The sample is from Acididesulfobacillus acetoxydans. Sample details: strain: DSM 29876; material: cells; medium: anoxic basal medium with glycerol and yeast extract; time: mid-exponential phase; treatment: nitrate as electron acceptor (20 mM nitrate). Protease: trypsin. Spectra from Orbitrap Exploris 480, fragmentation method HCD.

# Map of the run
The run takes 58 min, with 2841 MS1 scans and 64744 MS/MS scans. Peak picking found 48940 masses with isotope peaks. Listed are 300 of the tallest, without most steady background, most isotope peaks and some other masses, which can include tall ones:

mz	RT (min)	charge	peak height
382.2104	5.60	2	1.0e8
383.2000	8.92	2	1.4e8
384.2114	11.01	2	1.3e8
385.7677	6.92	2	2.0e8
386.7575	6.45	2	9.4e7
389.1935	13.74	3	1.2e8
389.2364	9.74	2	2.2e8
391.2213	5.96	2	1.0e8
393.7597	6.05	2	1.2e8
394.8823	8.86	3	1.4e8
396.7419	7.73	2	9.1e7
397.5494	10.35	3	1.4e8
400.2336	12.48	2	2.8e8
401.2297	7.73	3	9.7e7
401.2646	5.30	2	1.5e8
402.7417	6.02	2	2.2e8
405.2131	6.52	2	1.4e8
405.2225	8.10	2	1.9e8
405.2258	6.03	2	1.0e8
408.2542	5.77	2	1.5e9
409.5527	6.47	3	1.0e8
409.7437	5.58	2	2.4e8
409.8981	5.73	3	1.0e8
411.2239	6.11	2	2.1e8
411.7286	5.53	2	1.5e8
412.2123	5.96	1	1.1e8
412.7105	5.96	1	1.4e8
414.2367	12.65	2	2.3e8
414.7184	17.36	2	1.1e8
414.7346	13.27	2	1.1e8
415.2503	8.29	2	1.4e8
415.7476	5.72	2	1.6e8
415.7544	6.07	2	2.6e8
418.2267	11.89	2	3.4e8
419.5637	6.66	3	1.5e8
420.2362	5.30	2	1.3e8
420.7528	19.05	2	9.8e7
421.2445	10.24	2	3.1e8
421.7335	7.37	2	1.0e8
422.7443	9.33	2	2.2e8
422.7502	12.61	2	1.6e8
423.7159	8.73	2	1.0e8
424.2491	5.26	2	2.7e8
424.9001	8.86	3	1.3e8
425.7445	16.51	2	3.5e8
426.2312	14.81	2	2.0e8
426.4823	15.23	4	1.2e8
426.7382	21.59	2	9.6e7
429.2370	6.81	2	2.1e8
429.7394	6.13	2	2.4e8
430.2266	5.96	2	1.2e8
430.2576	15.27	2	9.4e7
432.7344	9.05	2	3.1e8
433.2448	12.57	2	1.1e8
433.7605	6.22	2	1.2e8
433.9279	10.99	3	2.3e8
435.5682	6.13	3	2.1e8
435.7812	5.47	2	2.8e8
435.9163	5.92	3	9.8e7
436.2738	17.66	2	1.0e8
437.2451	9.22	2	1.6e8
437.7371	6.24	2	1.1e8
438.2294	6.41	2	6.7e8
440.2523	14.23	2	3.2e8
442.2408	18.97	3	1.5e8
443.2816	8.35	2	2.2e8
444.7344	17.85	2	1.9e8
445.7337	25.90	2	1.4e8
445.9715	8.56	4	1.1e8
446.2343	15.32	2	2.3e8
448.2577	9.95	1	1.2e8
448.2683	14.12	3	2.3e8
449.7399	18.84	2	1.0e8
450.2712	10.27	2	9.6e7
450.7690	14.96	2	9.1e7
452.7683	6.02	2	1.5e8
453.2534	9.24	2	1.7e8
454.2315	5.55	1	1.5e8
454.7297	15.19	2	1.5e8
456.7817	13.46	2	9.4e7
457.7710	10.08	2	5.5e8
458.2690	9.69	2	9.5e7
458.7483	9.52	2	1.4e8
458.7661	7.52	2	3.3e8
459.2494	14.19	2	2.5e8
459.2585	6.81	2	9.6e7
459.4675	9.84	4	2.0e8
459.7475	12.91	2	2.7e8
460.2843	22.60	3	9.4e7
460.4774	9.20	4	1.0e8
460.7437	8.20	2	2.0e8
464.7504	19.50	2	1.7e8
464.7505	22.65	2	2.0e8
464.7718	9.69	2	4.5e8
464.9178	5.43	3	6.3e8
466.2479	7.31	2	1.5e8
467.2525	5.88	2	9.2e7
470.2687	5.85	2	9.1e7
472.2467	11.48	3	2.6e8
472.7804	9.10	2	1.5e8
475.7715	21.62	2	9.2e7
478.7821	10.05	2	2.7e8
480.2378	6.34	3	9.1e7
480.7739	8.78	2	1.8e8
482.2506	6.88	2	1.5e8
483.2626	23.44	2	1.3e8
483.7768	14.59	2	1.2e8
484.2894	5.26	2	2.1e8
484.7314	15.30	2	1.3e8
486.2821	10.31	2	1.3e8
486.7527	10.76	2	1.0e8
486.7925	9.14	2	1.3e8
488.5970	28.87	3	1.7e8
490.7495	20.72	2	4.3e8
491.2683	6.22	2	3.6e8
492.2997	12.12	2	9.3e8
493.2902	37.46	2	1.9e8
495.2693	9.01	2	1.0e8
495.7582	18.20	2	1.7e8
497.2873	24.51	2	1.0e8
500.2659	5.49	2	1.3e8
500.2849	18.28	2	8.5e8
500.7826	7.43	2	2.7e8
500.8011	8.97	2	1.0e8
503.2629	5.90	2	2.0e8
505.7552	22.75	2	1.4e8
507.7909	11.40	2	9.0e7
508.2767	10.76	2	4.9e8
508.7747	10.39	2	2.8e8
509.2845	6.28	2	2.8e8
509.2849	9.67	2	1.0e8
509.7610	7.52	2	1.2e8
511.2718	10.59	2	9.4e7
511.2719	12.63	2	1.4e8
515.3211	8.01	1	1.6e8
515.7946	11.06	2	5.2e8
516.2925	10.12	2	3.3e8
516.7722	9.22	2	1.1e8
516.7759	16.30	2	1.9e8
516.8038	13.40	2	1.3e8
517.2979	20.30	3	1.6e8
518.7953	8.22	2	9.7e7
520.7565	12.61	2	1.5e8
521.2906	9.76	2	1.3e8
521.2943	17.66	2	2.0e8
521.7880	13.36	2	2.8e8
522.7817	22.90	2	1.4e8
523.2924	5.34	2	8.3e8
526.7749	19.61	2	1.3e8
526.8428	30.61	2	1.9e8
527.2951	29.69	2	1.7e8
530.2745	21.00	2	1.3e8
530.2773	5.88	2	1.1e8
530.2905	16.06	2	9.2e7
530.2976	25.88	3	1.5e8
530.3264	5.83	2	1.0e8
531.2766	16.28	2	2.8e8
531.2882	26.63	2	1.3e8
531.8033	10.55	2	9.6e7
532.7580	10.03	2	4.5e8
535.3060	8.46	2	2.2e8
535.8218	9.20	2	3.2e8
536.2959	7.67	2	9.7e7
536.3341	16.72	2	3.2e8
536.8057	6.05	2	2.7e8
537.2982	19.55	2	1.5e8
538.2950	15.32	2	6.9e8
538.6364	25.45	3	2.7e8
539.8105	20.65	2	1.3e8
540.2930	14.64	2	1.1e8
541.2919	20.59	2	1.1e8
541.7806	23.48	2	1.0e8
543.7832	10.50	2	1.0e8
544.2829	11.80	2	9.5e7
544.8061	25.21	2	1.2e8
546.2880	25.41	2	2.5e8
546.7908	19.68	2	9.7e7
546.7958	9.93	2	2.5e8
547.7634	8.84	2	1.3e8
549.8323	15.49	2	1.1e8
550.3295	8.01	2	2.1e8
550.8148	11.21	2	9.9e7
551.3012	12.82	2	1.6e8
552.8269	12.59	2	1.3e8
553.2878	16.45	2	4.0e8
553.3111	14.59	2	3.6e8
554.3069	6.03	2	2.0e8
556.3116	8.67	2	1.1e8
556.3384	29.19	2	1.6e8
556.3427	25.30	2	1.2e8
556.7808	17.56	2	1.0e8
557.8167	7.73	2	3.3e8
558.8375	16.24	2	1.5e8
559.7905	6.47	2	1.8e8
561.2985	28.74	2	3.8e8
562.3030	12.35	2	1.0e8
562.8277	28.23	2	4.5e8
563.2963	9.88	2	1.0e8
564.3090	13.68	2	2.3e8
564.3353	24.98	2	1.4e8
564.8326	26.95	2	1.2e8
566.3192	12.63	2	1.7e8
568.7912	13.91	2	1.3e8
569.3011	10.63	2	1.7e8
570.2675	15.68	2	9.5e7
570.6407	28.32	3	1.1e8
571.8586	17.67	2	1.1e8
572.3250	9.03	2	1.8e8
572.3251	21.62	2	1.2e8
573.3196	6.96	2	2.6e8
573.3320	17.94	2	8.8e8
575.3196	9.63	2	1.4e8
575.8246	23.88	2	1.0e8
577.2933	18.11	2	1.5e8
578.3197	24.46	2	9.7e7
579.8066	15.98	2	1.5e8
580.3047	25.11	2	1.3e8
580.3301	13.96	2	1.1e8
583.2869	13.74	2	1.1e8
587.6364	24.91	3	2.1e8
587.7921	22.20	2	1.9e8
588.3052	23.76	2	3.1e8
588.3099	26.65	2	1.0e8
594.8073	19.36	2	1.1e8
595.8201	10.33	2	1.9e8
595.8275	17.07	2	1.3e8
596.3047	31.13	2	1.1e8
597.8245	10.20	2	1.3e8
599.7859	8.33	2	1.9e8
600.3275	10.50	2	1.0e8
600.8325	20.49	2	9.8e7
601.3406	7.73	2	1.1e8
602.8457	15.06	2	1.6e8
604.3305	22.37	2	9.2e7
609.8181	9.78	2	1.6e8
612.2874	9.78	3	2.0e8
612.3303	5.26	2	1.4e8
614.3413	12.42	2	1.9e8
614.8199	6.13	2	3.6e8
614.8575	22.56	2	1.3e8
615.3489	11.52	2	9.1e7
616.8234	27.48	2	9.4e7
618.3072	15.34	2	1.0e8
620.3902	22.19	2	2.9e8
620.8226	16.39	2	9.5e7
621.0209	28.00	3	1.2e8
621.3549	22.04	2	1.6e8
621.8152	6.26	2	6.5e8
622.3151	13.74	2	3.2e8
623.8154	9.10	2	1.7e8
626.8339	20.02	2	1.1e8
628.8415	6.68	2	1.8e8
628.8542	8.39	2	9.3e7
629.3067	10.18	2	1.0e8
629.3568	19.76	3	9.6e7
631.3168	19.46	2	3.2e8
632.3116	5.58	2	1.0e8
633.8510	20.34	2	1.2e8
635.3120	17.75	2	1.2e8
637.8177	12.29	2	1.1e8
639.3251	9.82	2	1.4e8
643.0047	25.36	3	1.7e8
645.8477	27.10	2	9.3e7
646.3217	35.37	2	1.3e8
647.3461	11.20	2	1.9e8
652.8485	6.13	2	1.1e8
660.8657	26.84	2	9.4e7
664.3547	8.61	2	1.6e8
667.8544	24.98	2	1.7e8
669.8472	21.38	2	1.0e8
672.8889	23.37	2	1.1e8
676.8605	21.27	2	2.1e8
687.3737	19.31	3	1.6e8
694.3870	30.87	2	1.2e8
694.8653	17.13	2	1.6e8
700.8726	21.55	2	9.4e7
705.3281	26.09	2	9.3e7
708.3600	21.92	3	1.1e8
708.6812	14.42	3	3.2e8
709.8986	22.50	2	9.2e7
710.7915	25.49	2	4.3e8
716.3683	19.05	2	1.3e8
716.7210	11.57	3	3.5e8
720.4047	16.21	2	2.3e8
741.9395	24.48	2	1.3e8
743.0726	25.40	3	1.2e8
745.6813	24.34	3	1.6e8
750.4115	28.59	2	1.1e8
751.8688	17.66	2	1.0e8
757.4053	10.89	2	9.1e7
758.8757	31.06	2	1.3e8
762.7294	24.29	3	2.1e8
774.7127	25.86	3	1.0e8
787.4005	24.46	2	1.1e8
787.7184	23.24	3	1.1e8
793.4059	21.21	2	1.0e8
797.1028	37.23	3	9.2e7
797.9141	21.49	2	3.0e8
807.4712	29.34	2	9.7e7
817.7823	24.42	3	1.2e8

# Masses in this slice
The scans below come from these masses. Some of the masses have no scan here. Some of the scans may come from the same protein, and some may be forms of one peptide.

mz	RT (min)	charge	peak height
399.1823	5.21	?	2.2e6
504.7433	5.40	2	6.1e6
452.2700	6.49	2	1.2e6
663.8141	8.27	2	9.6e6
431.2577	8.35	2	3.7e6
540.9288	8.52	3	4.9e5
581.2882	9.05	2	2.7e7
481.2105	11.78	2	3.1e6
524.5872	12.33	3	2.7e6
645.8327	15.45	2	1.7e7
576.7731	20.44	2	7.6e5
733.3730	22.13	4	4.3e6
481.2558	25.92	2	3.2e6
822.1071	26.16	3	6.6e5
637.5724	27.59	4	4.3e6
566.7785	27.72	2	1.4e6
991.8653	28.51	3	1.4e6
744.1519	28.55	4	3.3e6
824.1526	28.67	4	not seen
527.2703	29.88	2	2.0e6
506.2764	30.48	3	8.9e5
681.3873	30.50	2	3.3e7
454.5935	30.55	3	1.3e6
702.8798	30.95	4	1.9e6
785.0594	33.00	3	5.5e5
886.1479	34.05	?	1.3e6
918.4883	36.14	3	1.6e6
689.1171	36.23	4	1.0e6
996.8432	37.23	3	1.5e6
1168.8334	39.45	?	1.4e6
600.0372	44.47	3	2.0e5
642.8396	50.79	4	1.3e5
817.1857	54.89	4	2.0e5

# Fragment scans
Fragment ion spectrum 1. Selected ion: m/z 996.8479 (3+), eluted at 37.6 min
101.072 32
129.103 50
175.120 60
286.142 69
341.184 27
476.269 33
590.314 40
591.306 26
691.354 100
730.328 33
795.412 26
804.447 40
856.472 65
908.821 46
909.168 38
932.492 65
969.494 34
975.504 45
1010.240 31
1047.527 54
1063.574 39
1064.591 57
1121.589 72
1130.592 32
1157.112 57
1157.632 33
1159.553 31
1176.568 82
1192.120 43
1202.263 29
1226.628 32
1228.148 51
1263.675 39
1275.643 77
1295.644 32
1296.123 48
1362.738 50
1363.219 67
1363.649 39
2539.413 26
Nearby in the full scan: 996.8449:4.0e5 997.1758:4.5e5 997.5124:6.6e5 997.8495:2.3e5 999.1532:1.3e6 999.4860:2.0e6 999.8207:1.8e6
Fragment matches:
101.07: imm Q
129.10: a2
175.12: y1
286.14: b3
590.31: y5
691.35: y6
730.33: b7
804.45: y7
932.49: y8
1047.53: y9
1121.59: y20-NH3²⁺
1159.55: y10-NH3
1176.57: y10
1275.64: y11
1295.64: y23²⁺
Peptide call: VGEISEDPSTKDLTLQVEDQLTGNIMR
Assignment confidence: 0.90

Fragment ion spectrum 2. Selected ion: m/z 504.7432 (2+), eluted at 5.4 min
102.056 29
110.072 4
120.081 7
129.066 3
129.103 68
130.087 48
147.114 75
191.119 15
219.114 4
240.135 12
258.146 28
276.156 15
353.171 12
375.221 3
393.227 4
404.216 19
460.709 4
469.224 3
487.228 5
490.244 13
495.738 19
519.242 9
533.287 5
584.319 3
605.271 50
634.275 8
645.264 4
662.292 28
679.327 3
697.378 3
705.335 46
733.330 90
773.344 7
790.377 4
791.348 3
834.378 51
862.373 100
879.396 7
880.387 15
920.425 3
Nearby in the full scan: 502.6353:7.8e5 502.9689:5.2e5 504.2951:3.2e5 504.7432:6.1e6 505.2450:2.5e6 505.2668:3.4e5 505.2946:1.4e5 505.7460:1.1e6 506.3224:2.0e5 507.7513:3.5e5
Fragment matches:
102.06: imm E
120.08: imm F
129.07: internal GA
129.10: y1-H2O
130.09: y1-NH3
147.11: y1
191.12: a2
219.11: b2
258.15: y2-H2O
276.16: y2
404.22: y4
460.71: y8-NH3²⁺
469.22: y8²⁺
490.24: b4
495.74: prec-H2O²⁺
519.24: y5
605.27: b5
634.28: y6
645.26: b6-NH3
662.29: b6
705.34: a7
733.33: b7
773.34: y7-NH3
790.38: y7
834.38: a8
862.37: b8
Peptide call: AFRDDGAEK
Assignment confidence: 0.99

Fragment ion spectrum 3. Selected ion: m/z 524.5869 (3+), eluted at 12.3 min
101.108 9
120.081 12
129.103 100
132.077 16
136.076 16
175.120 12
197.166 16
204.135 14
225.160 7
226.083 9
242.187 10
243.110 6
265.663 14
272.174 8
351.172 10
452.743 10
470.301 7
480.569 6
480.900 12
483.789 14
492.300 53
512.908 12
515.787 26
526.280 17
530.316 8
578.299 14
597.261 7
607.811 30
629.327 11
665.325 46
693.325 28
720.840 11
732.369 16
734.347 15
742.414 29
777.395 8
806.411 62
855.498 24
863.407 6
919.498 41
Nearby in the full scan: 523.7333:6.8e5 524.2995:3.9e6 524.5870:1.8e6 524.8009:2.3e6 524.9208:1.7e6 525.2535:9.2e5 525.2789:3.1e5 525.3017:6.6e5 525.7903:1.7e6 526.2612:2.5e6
Fragment matches:
101.11: imm K
120.08: imm F
136.08: imm Y
175.12: y1
226.08: b2-NH3
243.11: b2
265.66: y5²⁺
452.74: y8²⁺
526.28: y9²⁺
530.32: y5
607.81: y10²⁺
665.33: y11²⁺
720.84: y12-NH3²⁺
Peptide call: NQDYFMKDAAGRR
Assignment confidence: 0.99
Probable second peptide in the scan: KLIDNLM[Oxidation]GK [z=2] - y2 204.14, b2 242.19, y3 351.17, b4 470.30, y5 578.30, y6 693.33, y7 806.41, y8 919.50

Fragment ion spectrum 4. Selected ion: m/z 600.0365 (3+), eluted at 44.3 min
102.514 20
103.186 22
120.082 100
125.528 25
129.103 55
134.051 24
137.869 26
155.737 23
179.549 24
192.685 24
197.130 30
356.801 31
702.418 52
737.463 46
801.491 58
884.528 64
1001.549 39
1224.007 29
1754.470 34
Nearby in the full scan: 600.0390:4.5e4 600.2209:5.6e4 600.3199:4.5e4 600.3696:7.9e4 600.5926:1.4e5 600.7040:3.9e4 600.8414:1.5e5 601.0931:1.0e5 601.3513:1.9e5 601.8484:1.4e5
Fragment matches:
120.08: imm F
129.10: y1-H2O
702.42: y7
737.46: b7
801.49: y8
884.53: b8
Peptide call: VKGEPLLFLVNSLAAVK
Assignment confidence: 0.90

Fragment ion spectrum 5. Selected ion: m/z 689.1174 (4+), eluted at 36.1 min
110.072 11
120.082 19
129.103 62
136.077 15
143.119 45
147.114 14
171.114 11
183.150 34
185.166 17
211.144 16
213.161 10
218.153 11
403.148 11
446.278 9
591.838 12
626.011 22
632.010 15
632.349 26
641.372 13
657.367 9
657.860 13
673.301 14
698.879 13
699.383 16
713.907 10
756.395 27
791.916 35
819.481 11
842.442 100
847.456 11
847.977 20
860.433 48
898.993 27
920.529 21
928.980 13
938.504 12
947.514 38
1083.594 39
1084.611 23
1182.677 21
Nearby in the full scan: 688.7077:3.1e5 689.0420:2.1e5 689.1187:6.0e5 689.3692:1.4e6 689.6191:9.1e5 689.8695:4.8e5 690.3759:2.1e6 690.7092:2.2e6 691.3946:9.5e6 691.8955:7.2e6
Fragment matches:
120.08: imm F
129.10: y1-H2O
136.08: imm Y
143.12: a2
147.11: y1
171.11: b2
183.15: internal PL-CO
211.14: internal PL
218.15: y2
403.15: internal TADD
446.28: b4
591.84: y10²⁺
632.01: y17³⁺
632.35: y17³⁺ M+1
641.37: y11²⁺
698.88: y12²⁺
699.38: y12²⁺ M+1
756.40: y13²⁺
791.92: y14²⁺
819.48: y7
842.44: y15²⁺
860.43: b8
898.99: y16²⁺
920.53: y8
938.50: y17-H2O²⁺
947.51: y17²⁺
1083.59: y9
1182.68: y10
Peptide call: GIKFQNGDPLTADDVVYTFNRLAAK
Assignment confidence: 0.99

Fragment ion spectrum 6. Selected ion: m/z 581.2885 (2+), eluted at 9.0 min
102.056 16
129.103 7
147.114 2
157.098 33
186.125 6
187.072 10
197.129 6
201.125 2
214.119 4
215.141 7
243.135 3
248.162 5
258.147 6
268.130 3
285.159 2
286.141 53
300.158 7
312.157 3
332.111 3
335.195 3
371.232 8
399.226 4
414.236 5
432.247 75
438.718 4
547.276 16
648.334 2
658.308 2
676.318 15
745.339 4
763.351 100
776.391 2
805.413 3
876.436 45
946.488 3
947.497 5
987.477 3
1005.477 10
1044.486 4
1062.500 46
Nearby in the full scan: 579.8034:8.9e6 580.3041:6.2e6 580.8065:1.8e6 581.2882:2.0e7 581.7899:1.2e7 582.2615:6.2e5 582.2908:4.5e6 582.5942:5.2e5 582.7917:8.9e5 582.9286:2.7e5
Fragment matches:
102.06: imm E
129.10: a2
147.11: y1
157.10: b2
187.07: internal GE
201.13: internal IS
215.14: internal EI-CO
243.14: internal EI
248.16: y2
258.15: a3
268.13: b3-H2O
286.14: b3
300.16: internal GEI
332.11: internal SED
335.20: y3
371.23: a4
399.23: b4
414.24: y4-H2O
432.25: y4
438.72: y8²⁺
547.28: y5
658.31: y6-H2O
676.32: y6
745.34: y7-H2O
763.35: y7
876.44: y8
987.48: y9-H2O
1005.48: y9
1044.49: y10-H2O
1062.50: y10
Peptide call: VGEISEDPSTK
Assignment confidence: 0.99

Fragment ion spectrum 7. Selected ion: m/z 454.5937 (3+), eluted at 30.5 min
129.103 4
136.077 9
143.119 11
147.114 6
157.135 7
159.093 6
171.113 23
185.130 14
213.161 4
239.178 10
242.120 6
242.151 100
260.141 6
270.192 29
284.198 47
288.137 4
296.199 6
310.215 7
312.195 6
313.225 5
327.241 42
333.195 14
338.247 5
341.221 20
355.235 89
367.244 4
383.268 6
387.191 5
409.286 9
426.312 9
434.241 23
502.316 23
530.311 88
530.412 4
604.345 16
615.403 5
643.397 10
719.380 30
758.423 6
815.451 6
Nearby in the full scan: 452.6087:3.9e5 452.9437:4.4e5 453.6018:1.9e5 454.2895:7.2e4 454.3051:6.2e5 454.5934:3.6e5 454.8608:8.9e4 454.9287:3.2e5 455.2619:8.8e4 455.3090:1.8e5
Fragment matches:
129.10: y1-H2O
136.08: imm Y
147.11: y1
159.09: imm W
270.19: b2
333.20: y2
367.24: b3
387.19: internal DGIT
434.24: y3
502.32: a4
530.31: b4
604.35: y5
615.40: a5
643.40: b5
719.38: y6
758.42: b6
815.45: b7
Peptide call: RLPYLDGITWK
Assignment confidence: 0.99

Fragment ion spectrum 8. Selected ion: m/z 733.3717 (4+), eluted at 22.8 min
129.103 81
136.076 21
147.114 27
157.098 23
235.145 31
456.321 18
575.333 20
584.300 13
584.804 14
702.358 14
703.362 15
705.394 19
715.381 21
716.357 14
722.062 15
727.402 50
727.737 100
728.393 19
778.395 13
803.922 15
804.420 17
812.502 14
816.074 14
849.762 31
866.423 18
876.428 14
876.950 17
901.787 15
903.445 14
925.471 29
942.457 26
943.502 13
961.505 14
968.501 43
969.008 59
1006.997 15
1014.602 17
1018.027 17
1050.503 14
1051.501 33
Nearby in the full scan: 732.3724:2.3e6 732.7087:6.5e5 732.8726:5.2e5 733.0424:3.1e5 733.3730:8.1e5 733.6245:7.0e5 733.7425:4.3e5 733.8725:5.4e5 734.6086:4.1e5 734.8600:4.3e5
Fragment matches:
129.10: a2
147.11: y1
157.10: b2
803.92: b17-H2O²⁺
804.42: b17-NH3²⁺
816.07: y24³⁺
849.76: y25³⁺
866.42: y17-NH3²⁺
901.79: y27³⁺
903.45: y18²⁺
925.47: y28³⁺
Peptide call: GVAGVTNAQVDLGKNEAVVSGSAGRDEMAK
Assignment confidence: 0.60

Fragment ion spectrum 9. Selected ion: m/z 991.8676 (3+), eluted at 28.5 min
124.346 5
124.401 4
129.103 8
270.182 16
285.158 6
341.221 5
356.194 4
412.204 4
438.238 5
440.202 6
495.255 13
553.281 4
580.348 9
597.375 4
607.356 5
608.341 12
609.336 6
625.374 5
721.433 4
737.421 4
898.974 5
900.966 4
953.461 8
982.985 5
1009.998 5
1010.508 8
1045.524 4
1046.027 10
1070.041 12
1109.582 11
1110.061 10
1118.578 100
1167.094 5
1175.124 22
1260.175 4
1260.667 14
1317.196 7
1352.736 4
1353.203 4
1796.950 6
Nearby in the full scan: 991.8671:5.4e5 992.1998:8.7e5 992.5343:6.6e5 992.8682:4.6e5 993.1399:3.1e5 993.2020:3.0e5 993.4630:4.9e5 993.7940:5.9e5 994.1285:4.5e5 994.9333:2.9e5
Fragment matches:
129.10: a2
270.18: b3
285.16: internal NGI
341.22: b4
356.19: internal IANG
438.24: b5-NH3
440.20: internal PPNM
495.26: b6-NH3
597.38: a7
607.36: b7-H2O
608.34: b7-NH3
609.34: y5
625.37: b7
721.43: b8-NH3
737.42: y6
898.97: y16²⁺
1070.04: y19²⁺
1109.58: y10
1110.06: b22-H2O²⁺
1118.58: y20²⁺
1175.12: y21²⁺
1260.18: y23²⁺
1317.20: y24²⁺
1352.74: y25²⁺
1796.95: y16
Peptide call: GVIANGILPPNMPGYKQNPAGFKYDLAK
Assignment confidence: 0.90

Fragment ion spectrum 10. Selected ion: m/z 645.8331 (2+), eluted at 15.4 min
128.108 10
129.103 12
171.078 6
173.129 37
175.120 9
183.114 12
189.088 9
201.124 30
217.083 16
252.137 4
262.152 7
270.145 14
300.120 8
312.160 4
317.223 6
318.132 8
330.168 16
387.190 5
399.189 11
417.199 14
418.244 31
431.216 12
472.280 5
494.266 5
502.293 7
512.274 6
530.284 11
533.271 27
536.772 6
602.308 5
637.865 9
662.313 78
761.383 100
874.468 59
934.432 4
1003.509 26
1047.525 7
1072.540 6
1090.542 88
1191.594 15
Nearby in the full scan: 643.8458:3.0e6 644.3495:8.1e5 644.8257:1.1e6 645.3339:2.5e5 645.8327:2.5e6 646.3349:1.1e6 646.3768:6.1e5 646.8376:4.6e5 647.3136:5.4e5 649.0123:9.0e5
Fragment matches:
171.08: internal TS-H2O
173.13: a2
175.12: y1
183.11: b2-H2O
189.09: internal TS
201.12: b2
217.08: internal SE
262.15: y2
270.15: b3-H2O
300.12: internal TSE-H2O
318.13: internal TSE
330.17: internal SEL
399.19: b4-H2O
417.20: b4
418.24: y4
431.22: internal TSEL
502.29: a5
512.27: b5-H2O
530.28: b5
533.27: y5
536.77: y10-H2O²⁺
662.31: y6
761.38: y7
874.47: y8
1003.51: y9
1072.54: y10-H2O
1090.54: y10
1191.59: y11
Peptide call: VTSELVEDGVSR
Assignment confidence: 0.99

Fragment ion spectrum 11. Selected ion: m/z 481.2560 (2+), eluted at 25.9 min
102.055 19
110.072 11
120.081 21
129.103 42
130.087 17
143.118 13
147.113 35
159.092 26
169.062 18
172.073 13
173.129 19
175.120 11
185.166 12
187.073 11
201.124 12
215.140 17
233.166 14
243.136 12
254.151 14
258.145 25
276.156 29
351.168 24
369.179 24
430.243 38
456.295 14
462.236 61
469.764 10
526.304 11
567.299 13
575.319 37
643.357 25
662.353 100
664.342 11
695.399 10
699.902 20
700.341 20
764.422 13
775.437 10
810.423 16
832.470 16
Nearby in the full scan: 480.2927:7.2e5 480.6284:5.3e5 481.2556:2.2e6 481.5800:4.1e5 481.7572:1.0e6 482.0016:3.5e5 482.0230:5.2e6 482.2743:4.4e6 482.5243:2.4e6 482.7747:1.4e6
Fragment matches:
102.06: a1
129.10: y1-H2O
130.09: y1-NH3
147.11: y1
159.09: imm W
169.06: b2-H2O
173.13: internal LS-CO
187.07: b2
201.12: internal LS
258.15: y2-H2O
276.16: y2
369.18: b4-H2O
462.24: y3
575.32: y4
662.35: y5
775.44: y6
Peptide call: EGLSLWEK
Assignment confidence: 0.99
Probable second peptide in the scan: NGLLELSFLKDKHPSAR [z=4] - b2 172.07, y1 175.12, y4 430.24, y5 567.30, y6 695.40, y7 810.42

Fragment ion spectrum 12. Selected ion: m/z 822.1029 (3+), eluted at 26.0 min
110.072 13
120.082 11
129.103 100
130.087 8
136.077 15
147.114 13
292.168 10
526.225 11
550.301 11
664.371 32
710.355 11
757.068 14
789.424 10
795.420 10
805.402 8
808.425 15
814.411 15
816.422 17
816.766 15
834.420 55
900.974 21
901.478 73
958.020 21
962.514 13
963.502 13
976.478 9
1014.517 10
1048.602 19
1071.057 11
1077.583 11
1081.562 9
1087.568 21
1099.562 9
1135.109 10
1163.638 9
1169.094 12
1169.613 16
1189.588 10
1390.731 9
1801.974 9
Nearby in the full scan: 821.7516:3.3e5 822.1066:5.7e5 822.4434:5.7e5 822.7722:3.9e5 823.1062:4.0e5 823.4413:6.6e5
Fragment matches:
120.08: imm F
129.10: y1-H2O
130.09: y1-NH3
136.08: imm Y
147.11: y1
292.17: b2
526.23: internal PNQAD
664.37: b6
795.42: y15²⁺
816.42: prec-NH3³⁺
834.42: y8
900.97: y17²⁺
962.51: y9
1189.59: b11
1390.73: y13
Peptide call: KYTSALPNQADLSLKPMGTGPFK
Assignment confidence: 0.90

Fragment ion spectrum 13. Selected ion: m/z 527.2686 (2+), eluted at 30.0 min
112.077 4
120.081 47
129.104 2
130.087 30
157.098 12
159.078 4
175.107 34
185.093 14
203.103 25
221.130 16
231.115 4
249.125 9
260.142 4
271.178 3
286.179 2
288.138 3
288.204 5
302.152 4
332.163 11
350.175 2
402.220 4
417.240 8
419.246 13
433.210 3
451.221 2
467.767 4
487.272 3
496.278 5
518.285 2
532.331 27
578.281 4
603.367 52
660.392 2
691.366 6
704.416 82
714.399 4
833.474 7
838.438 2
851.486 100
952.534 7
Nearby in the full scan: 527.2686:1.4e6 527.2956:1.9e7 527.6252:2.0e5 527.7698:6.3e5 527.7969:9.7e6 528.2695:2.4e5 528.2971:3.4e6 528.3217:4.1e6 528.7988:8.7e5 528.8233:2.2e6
Fragment matches:
120.08: imm F
129.10: y1-H2O
130.09: y1-NH3
260.14: y2-H2O
578.28: y4
691.37: y5
838.44: y6
Peptide call: GGTFINWMK
Assignment confidence: 0.90
Probable second peptide in the scan: TTFTALMLR [z=2] - b2 203.10, y2 288.20, y3 419.25, b4 451.22, y4 532.33, y5 603.37, y6 704.42, y7 851.49, y8 952.53

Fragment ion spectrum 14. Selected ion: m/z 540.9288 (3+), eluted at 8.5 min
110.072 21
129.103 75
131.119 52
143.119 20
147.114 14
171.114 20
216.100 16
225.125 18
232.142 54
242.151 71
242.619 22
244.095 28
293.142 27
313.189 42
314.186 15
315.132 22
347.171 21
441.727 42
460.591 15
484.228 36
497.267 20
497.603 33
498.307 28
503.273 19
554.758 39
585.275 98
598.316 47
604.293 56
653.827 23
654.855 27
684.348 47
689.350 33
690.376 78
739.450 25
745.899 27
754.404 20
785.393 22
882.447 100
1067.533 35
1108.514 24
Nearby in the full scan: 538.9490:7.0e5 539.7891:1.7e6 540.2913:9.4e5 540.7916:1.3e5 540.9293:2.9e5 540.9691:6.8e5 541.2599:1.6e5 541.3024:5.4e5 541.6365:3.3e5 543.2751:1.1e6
Fragment matches:
129.10: y1-H2O
147.11: y1
216.10: a2
244.10: b2
315.13: b3
554.76: y11²⁺
604.29: y12²⁺
653.83: y13²⁺
689.35: y14²⁺
1108.51: y11
Peptide call: NEAVVSGSAGRDEMAK
Assignment confidence: 0.90
Probable second peptide in the scan: LQALKGQPTVTHDGR [z=3] - y2 232.14, b2 242.15, b3 313.19, y3 347.17, y4 484.23, y5 585.28, y6 684.35, b7 739.45, y7 785.39, y8 882.45, y10 1067.53

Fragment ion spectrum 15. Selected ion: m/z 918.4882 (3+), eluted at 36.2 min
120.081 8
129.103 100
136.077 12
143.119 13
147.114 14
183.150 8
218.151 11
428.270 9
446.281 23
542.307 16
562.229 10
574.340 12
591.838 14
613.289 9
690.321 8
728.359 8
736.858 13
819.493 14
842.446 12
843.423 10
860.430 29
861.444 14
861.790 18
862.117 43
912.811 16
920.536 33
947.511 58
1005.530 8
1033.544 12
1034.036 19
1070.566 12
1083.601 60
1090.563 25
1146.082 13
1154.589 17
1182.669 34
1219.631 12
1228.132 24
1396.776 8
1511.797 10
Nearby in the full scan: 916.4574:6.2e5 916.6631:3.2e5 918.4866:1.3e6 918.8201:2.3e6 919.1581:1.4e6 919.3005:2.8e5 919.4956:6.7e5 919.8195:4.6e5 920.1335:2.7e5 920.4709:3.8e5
The same neutral mass as scan 5, in a different charge state and at about the same time. Recurring here: scan 5's y2, y7, y8, y9, y10, y10²⁺, y15²⁺ and y17²⁺.
Fragment matches:
120.08: imm F
129.10: y1-H2O
136.08: imm Y
143.12: a2
147.11: y1
218.15: y2
428.27: b4-H2O
446.28: b4
542.31: y9²⁺
574.34: b5
591.84: y10²⁺
613.29: internal PLTADD
736.86: b14²⁺
819.49: y7
842.45: y15²⁺
860.43: b8
912.81: prec-NH3³⁺
920.54: y8
947.51: y17²⁺
1033.54: y19²⁺
1034.04: y19²⁺ M+1
1070.57: b10
1083.60: y9
1090.56: y20²⁺
1146.08: y21-NH3²⁺
1154.59: y21²⁺
1182.67: y10
1228.13: y22²⁺
1396.78: y12
1511.80: y13
Peptide call: GIKFQNGDPLTADDVVYTFNRLAAK
Assignment confidence: 0.99

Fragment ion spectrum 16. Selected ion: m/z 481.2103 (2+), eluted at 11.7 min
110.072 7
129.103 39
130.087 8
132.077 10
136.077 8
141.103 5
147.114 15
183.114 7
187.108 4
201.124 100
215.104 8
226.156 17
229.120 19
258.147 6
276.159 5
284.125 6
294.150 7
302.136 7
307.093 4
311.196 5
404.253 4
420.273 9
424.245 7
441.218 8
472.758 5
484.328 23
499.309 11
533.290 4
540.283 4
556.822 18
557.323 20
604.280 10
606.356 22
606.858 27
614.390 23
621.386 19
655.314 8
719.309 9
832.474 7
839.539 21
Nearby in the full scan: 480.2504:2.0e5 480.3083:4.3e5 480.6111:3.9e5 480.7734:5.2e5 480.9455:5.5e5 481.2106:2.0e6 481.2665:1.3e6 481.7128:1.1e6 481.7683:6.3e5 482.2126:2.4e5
Fragment matches:
129.10: y1-H2O
130.09: y1-NH3
136.08: imm Y
147.11: y1
294.15: y2
441.22: y3
540.28: y4-CH4SO
604.28: y4
655.31: y5-CH4SO
719.31: y5
Peptide call: NQDYFM[Oxidation]K
Assignment confidence: 0.90

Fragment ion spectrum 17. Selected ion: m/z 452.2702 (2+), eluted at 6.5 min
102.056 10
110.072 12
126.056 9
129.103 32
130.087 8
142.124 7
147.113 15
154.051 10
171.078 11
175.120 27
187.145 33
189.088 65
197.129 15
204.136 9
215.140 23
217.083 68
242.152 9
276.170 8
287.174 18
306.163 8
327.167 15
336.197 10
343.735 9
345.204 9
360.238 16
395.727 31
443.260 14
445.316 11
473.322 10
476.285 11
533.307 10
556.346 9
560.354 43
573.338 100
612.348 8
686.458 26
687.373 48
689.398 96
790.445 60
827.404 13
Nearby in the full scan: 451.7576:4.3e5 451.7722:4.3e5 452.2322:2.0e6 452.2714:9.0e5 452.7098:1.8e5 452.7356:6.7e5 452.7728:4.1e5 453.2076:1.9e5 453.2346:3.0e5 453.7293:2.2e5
Fragment matches:
102.06: imm E
175.12: y1
187.15: a2
189.09: internal ES-CO
197.13: b2-H2O
215.14: b2
217.08: internal ES
336.20: y6-H2O²⁺
345.20: y6²⁺
360.24: y3
395.73: y7²⁺
443.26: prec-H2O²⁺
473.32: y4
560.35: y5
689.40: y6
790.45: y7
Peptide call: LTESLGKR
Assignment confidence: 0.99

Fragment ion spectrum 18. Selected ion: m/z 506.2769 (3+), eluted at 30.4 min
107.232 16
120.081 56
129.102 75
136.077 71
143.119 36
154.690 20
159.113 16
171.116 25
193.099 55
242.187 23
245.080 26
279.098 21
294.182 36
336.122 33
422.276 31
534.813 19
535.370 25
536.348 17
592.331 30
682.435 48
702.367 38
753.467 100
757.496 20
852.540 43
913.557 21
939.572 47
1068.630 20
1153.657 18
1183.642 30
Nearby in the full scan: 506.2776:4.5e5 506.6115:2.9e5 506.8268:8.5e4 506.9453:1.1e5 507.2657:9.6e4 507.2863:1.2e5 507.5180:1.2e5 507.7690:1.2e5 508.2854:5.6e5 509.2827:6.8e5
Fragment matches:
120.08: imm F
129.10: y1-H2O
136.08: imm Y
143.12: a2
171.12: b2
242.19: internal LK
245.08: internal DE
279.10: internal YD
294.18: y2
336.12: internal GYD
422.28: y3
534.81: y9²⁺
535.37: y4
592.33: y10²⁺
682.44: y5
702.37: y12²⁺
753.47: y6
852.54: y7
939.57: y8
1068.63: y9
1183.64: y10
Peptide call: LGYDESVAFLKFK
Assignment confidence: 0.99

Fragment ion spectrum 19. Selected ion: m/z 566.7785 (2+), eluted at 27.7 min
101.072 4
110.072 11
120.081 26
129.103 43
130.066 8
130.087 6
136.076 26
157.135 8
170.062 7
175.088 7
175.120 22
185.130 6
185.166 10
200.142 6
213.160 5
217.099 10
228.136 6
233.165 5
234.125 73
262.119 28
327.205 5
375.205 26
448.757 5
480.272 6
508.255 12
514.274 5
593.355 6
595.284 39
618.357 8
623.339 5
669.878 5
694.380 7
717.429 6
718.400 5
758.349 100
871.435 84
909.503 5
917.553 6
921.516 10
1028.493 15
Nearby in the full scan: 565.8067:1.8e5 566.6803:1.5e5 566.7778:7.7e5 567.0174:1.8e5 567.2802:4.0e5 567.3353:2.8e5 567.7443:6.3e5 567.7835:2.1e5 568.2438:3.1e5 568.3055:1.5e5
Fragment matches:
120.08: imm F
136.08: imm Y
175.12: y1
234.13: a2
262.12: b2
375.21: b3
508.26: y4
595.28: y5
758.35: y6
871.44: y7
Peptide call: NFLYSGFER
Assignment confidence: 0.99

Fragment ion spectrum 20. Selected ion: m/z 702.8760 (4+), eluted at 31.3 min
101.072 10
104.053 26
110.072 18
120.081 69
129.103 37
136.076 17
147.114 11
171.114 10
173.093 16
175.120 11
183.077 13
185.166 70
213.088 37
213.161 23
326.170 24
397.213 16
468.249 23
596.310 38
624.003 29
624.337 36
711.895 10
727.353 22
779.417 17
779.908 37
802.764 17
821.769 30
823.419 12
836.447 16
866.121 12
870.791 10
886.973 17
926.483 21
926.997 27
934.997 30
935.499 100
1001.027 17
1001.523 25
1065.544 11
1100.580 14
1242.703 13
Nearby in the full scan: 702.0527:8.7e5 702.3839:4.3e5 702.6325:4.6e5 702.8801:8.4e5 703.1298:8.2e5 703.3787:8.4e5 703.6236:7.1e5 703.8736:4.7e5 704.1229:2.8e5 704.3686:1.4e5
Fragment matches:
101.07: imm Q
104.05: imm M
120.08: imm F
129.10: y1-H2O
136.08: imm Y
147.11: y1
185.17: a2
213.09: internal PD
213.16: b2
397.21: internal PDLA
468.25: internal PDLAA
596.31: internal PDLAAQ
624.00: y16³⁺
624.34: y16³⁺ M+1
779.91: y13²⁺
836.45: y14²⁺
866.12: y23³⁺
886.97: y15²⁺
926.48: y16-H2O²⁺
927.00: b18²⁺
935.50: y16²⁺
1001.03: y17²⁺
1001.52: y17²⁺ M+1
1100.58: y19²⁺
1242.70: y10
Peptide call: VIPDLAAQMPTISNN[Deamidated]GKTYTFELRK
Assignment confidence: 0.80
Alternatives: VIPDLAAQMPTISN[Deamidated]NGKTYTFELRK - 0.05
Same sequence; the site is what is uncertain.

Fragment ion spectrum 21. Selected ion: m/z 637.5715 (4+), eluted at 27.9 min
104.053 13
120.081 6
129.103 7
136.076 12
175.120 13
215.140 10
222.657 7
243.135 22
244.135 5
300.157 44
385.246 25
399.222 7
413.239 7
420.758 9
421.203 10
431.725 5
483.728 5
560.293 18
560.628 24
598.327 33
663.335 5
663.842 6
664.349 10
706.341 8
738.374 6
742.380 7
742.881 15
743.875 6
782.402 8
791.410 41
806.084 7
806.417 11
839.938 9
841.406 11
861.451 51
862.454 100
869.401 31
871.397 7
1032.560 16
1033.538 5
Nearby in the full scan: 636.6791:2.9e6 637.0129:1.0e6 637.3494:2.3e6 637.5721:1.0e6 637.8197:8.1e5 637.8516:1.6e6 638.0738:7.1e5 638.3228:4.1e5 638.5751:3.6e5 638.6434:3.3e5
Fragment matches:
104.05: imm M
120.08: imm F
136.08: imm Y
175.12: y1
222.66: y3²⁺
300.16: internal IAD
399.22: y10³⁺
413.24: internal IADL
420.76: y7²⁺
483.73: b8²⁺
560.29: y15³⁺
560.63: y15³⁺ M+1
598.33: y10²⁺
663.84: y11²⁺
664.35: y11²⁺ M+1
706.34: b6
742.88: y13²⁺
782.40: y14-H2O²⁺
791.41: y14²⁺
806.08: y21³⁺
806.42: y21³⁺ M+1
839.94: y15²⁺
841.41: a7
869.40: b7
Peptide call: MGFDRVYPPGTMPEEPIADLRR
Assignment confidence: 0.90

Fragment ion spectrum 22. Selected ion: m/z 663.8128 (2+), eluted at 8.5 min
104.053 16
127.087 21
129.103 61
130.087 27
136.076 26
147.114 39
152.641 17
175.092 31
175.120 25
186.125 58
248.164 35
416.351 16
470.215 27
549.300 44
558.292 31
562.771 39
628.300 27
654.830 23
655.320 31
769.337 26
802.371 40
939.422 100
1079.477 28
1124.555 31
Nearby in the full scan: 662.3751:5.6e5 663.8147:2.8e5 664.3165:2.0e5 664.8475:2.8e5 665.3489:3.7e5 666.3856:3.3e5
Fragment matches:
104.05: imm M
129.10: y1-H2O
130.09: y1-NH3
136.08: imm Y
147.11: y1
175.09: a2
186.13: internal GK
248.16: y2
470.22: y7²⁺
558.29: y4
562.77: y9²⁺
628.30: y10²⁺
655.32: y5-H2O
769.34: b7
802.37: y6
939.42: y7
1079.48: b9
1124.56: y9
Peptide call: AMGKHEDFYTK
Assignment confidence: 0.99

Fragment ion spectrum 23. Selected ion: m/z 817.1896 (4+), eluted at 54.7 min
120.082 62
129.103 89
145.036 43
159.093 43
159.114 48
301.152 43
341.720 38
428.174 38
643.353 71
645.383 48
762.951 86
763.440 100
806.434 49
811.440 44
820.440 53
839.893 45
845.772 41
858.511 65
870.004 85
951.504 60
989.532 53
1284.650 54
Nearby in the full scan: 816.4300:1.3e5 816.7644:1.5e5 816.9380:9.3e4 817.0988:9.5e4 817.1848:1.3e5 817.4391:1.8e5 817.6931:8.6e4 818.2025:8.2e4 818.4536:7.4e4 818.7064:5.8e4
Fragment matches: -
Peptide call: not identified

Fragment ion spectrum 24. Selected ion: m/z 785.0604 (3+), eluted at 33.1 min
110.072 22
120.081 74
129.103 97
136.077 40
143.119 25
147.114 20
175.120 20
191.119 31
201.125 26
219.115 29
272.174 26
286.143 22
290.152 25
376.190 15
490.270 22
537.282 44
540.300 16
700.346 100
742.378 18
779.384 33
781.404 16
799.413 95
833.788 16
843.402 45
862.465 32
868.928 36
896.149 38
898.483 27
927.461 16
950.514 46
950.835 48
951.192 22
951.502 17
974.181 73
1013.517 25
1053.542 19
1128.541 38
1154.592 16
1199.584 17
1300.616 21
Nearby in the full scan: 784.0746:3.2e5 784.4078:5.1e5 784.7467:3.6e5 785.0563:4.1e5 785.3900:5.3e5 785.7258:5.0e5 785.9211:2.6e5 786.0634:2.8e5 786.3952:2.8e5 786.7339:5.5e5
Fragment matches:
120.08: imm F
136.08: imm Y
143.12: a2
175.12: y1
537.28: y4
700.35: y5
779.38: prec-NH3³⁺
781.40: y6-H2O
799.41: y6
843.40: b8
898.48: y7
1013.52: y8
1053.54: b10
1128.54: y9
1154.59: b11
1199.58: y10
1300.62: y11
Peptide call: GIKFQN[Ammonia-loss]GDPLTADDVVYTFNR
Assignment confidence: 0.45
Alternatives: GIKFQ[Ammonia-loss]NGDPLTADDVVYTFNR - 0.25
Same sequence; the site is what is uncertain.

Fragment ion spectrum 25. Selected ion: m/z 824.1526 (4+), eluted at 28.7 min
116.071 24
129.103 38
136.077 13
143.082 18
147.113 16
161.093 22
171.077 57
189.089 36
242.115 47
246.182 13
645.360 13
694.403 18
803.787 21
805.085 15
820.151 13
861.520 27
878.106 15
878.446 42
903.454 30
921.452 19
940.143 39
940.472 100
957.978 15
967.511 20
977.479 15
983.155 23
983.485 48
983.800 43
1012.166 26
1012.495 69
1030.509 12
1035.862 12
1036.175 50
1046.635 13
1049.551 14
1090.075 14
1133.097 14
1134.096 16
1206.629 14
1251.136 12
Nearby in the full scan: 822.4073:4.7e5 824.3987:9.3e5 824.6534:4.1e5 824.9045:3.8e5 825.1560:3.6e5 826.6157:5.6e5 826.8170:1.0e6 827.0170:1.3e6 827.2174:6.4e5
Fragment matches:
129.10: y1-H2O
136.08: imm Y
147.11: y1
161.09: a2
171.08: b2-H2O
189.09: b2
242.12: b3-H2O
246.18: y2
694.40: y14²⁺
861.52: y9
878.11: y25³⁺
878.45: y25³⁺ M+1
903.45: y18²⁺
940.14: y27³⁺
940.47: y27³⁺ M+1
967.51: y19²⁺
983.16: y28³⁺
983.49: y28³⁺ M+1
983.80: b29³⁺
1012.17: y29³⁺
1012.50: y29³⁺ M+1
1035.86: y30³⁺
1046.64: y11
1133.10: y22²⁺
1206.63: y23²⁺
Peptide call: STASEGEGYFSMIKGMDDVNQGKATTVSGVVK
Assignment confidence: 0.90

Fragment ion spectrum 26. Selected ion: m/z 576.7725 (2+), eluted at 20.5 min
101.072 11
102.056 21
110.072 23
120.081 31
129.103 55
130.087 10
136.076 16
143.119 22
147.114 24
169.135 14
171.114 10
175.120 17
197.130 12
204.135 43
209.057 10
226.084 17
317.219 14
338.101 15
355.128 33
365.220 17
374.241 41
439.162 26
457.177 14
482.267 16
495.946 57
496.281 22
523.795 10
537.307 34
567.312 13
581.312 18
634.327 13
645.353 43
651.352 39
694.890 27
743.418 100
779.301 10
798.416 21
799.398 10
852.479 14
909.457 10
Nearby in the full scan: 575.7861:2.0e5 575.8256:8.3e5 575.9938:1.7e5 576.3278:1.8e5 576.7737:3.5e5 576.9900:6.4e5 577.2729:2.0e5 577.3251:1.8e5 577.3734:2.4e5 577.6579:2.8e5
Fragment matches:
102.06: imm E
120.08: imm F
129.10: y1-H2O
130.09: y1-NH3
136.08: imm Y
147.11: y1
204.14: y2
209.06: b2-NH3
226.08: b2
317.22: y3
338.10: b3-NH3
355.13: b3
374.24: y4
537.31: y5
634.33: y6-NH3
651.35: y6
779.30: b6
798.42: y7
909.46: y8-H2O
Peptide call: E[Dehydrated]NEFNYGLGK
Assignment confidence: 0.70
Alternatives: ENE[Dehydrated]FNYGLGK - 0.15
Same sequence; the site is what is uncertain.

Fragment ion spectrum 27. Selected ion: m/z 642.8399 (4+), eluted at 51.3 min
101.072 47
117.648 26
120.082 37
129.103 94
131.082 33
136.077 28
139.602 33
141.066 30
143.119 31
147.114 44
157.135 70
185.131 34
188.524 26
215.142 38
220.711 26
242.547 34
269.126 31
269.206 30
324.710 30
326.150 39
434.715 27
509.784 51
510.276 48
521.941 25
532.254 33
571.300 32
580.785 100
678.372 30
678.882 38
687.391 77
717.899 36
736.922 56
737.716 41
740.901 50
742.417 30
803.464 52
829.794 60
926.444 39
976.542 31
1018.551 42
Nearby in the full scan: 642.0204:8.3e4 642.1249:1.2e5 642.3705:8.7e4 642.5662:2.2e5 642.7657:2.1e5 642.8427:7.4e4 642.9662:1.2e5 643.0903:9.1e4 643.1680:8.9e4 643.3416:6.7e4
Fragment matches: -
Peptide call: no peptide assigned

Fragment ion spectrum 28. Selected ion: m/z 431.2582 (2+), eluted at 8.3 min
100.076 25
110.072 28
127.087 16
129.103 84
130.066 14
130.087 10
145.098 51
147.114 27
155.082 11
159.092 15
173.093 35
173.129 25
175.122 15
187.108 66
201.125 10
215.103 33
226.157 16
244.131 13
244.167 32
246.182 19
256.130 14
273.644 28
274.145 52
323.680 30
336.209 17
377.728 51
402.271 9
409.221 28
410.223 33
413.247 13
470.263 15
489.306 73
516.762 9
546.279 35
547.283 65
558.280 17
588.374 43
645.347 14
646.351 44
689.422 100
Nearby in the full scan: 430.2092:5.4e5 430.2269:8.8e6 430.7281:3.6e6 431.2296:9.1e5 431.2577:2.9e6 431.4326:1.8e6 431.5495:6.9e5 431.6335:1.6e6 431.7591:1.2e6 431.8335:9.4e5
Fragment matches:
129.10: y1-H2O
130.09: y1-NH3
145.10: a2
147.11: y1
155.08: b2-H2O
173.09: b2
244.13: internal VSG
246.18: y2
256.13: b3-H2O
336.21: y7-H2O²⁺
402.27: y4
489.31: y5
588.37: y6
689.42: y7
Peptide call: ATTVSGVVK
Assignment confidence: 0.99

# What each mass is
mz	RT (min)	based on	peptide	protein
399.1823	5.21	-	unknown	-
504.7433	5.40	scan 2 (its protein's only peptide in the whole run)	AFRDDGAEK	argB (rests on one peptide)
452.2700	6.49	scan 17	LTESLGKR	Aminotransferase (A0A8S0WPH2)
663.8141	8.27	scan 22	AMGKHEDFYTK	CoB--CoM heterodisulfide reductase iron-sulfur subunit A 2 (A0A8S0XUX4)
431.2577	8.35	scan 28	ATTVSGVVK	Heme-binding protein A (A0A8S0W1P5)
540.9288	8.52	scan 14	NEAVVSGSAGRDEMAK	Heavy-metal-associated domain (A0A8S0XAW4)
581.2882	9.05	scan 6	VGEISEDPSTK	CoB--CoM heterodisulfide reductase iron-sulfur subunit A 2 (A0A8S0XUX4)
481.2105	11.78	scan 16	NQDYFM[Oxidation]K	Heme-binding protein A (A0A8S0W1P5)
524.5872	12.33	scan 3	NQDYFMKDAAGRR	Heme-binding protein A (A0A8S0W1P5)
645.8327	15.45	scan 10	VTSELVEDGVSR	DUF948 domain-containing protein (A0A8S0XAL3)
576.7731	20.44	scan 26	E[Dehydrated]NEFNYGLGK (site uncertain)	CoB--CoM heterodisulfide reductase iron-sulfur subunit A 2 (A0A8S0XUX4)
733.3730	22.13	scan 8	GVAGVTNAQVDLGKNEAVVSGSAGRDEMAK (uncertain)	Heavy-metal-associated domain (A0A8S0XAW4), if the peptide is right
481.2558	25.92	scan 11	EGLSLWEK	DUF948 domain-containing protein (A0A8S0XAL3)
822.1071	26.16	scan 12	KYTSALPNQADLSLKPMGTGPFK	Heme-binding protein A (A0A8S0W1P5)
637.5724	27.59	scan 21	MGFDRVYPPGTMPEEPIADLRR	glmS
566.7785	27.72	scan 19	NFLYSGFER	Aminotransferase (A0A8S0WPH2)
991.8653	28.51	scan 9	GVIANGILPPNMPGYKQNPAGFKYDLAK	Heme-binding protein A (A0A8S0W1P5)
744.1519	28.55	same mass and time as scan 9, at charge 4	GVIANGILPPNMPGYKQNPAGFKYDLAK	Heme-binding protein A (A0A8S0W1P5)
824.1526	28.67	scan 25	STASEGEGYFSMIKGMDDVNQGKATTVSGVVK	Heme-binding protein A (A0A8S0W1P5)
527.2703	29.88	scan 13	GGTFINWMK	Heme-binding protein A (A0A8S0W1P5)
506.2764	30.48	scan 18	LGYDESVAFLKFK	Heme-binding protein A (A0A8S0W1P5)
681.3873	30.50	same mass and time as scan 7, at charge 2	RLPYLDGITWK	Heme-binding protein A (A0A8S0W1P5)
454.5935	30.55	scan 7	RLPYLDGITWK	Heme-binding protein A (A0A8S0W1P5)
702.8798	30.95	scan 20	VIPDLAAQMPTISNN[Deamidated]GKTYTFELRK (site uncertain)	Heme-binding protein A (A0A8S0W1P5)
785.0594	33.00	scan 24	GIKFQN[Ammonia-loss]GDPLTADDVVYTFNR (only a guess)	Heme-binding protein A (A0A8S0W1P5), if the peptide is right
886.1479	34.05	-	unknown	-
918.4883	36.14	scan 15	GIKFQNGDPLTADDVVYTFNRLAAK	Heme-binding protein A (A0A8S0W1P5)
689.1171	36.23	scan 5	GIKFQNGDPLTADDVVYTFNRLAAK	Heme-binding protein A (A0A8S0W1P5)
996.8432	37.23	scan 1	VGEISEDPSTKDLTLQVEDQLTGNIMR	CoB--CoM heterodisulfide reductase iron-sulfur subunit A 2 (A0A8S0XUX4)
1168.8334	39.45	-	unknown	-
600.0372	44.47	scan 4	VKGEPLLFLVNSLAAVK	DUF948 domain-containing protein (A0A8S0XAL3)
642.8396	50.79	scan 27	unknown	-
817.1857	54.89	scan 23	unknown	-

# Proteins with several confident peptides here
- Scans 1, 6, 22 and 26: 4 peptides of CoB--CoM heterodisulfide reductase iron-sulfur subunit A 2 (DEACI_0456, A0A8S0XUX4). These scans cover residues 120-129, 292-302 and 314-340 of its 419 residues.
- Scans 3, 5, 7, 9, 12, 13, 15, 16, 18, 20, 25 and 28: 11 peptides of Heme-binding protein A (DEACI_0294, A0A8S0W1P5). These scans cover residues 61-69, 106-187, 219-241, 256-291 and 364-391 of its 574 residues. Scan 24 may belong here too.
- Scans 4, 10 and 11: 3 peptides of DUF948 domain-containing protein (DEACI_0705, A0A8S0XAL3). These scans cover residues 64-75 and 83-107 of its 117 residues.
- Scans 17 and 19: 2 peptides of Aminotransferase (DEACI_2585, A0A8S0WPH2). These scans cover residues 282-290 and 318-325 of its 373 residues.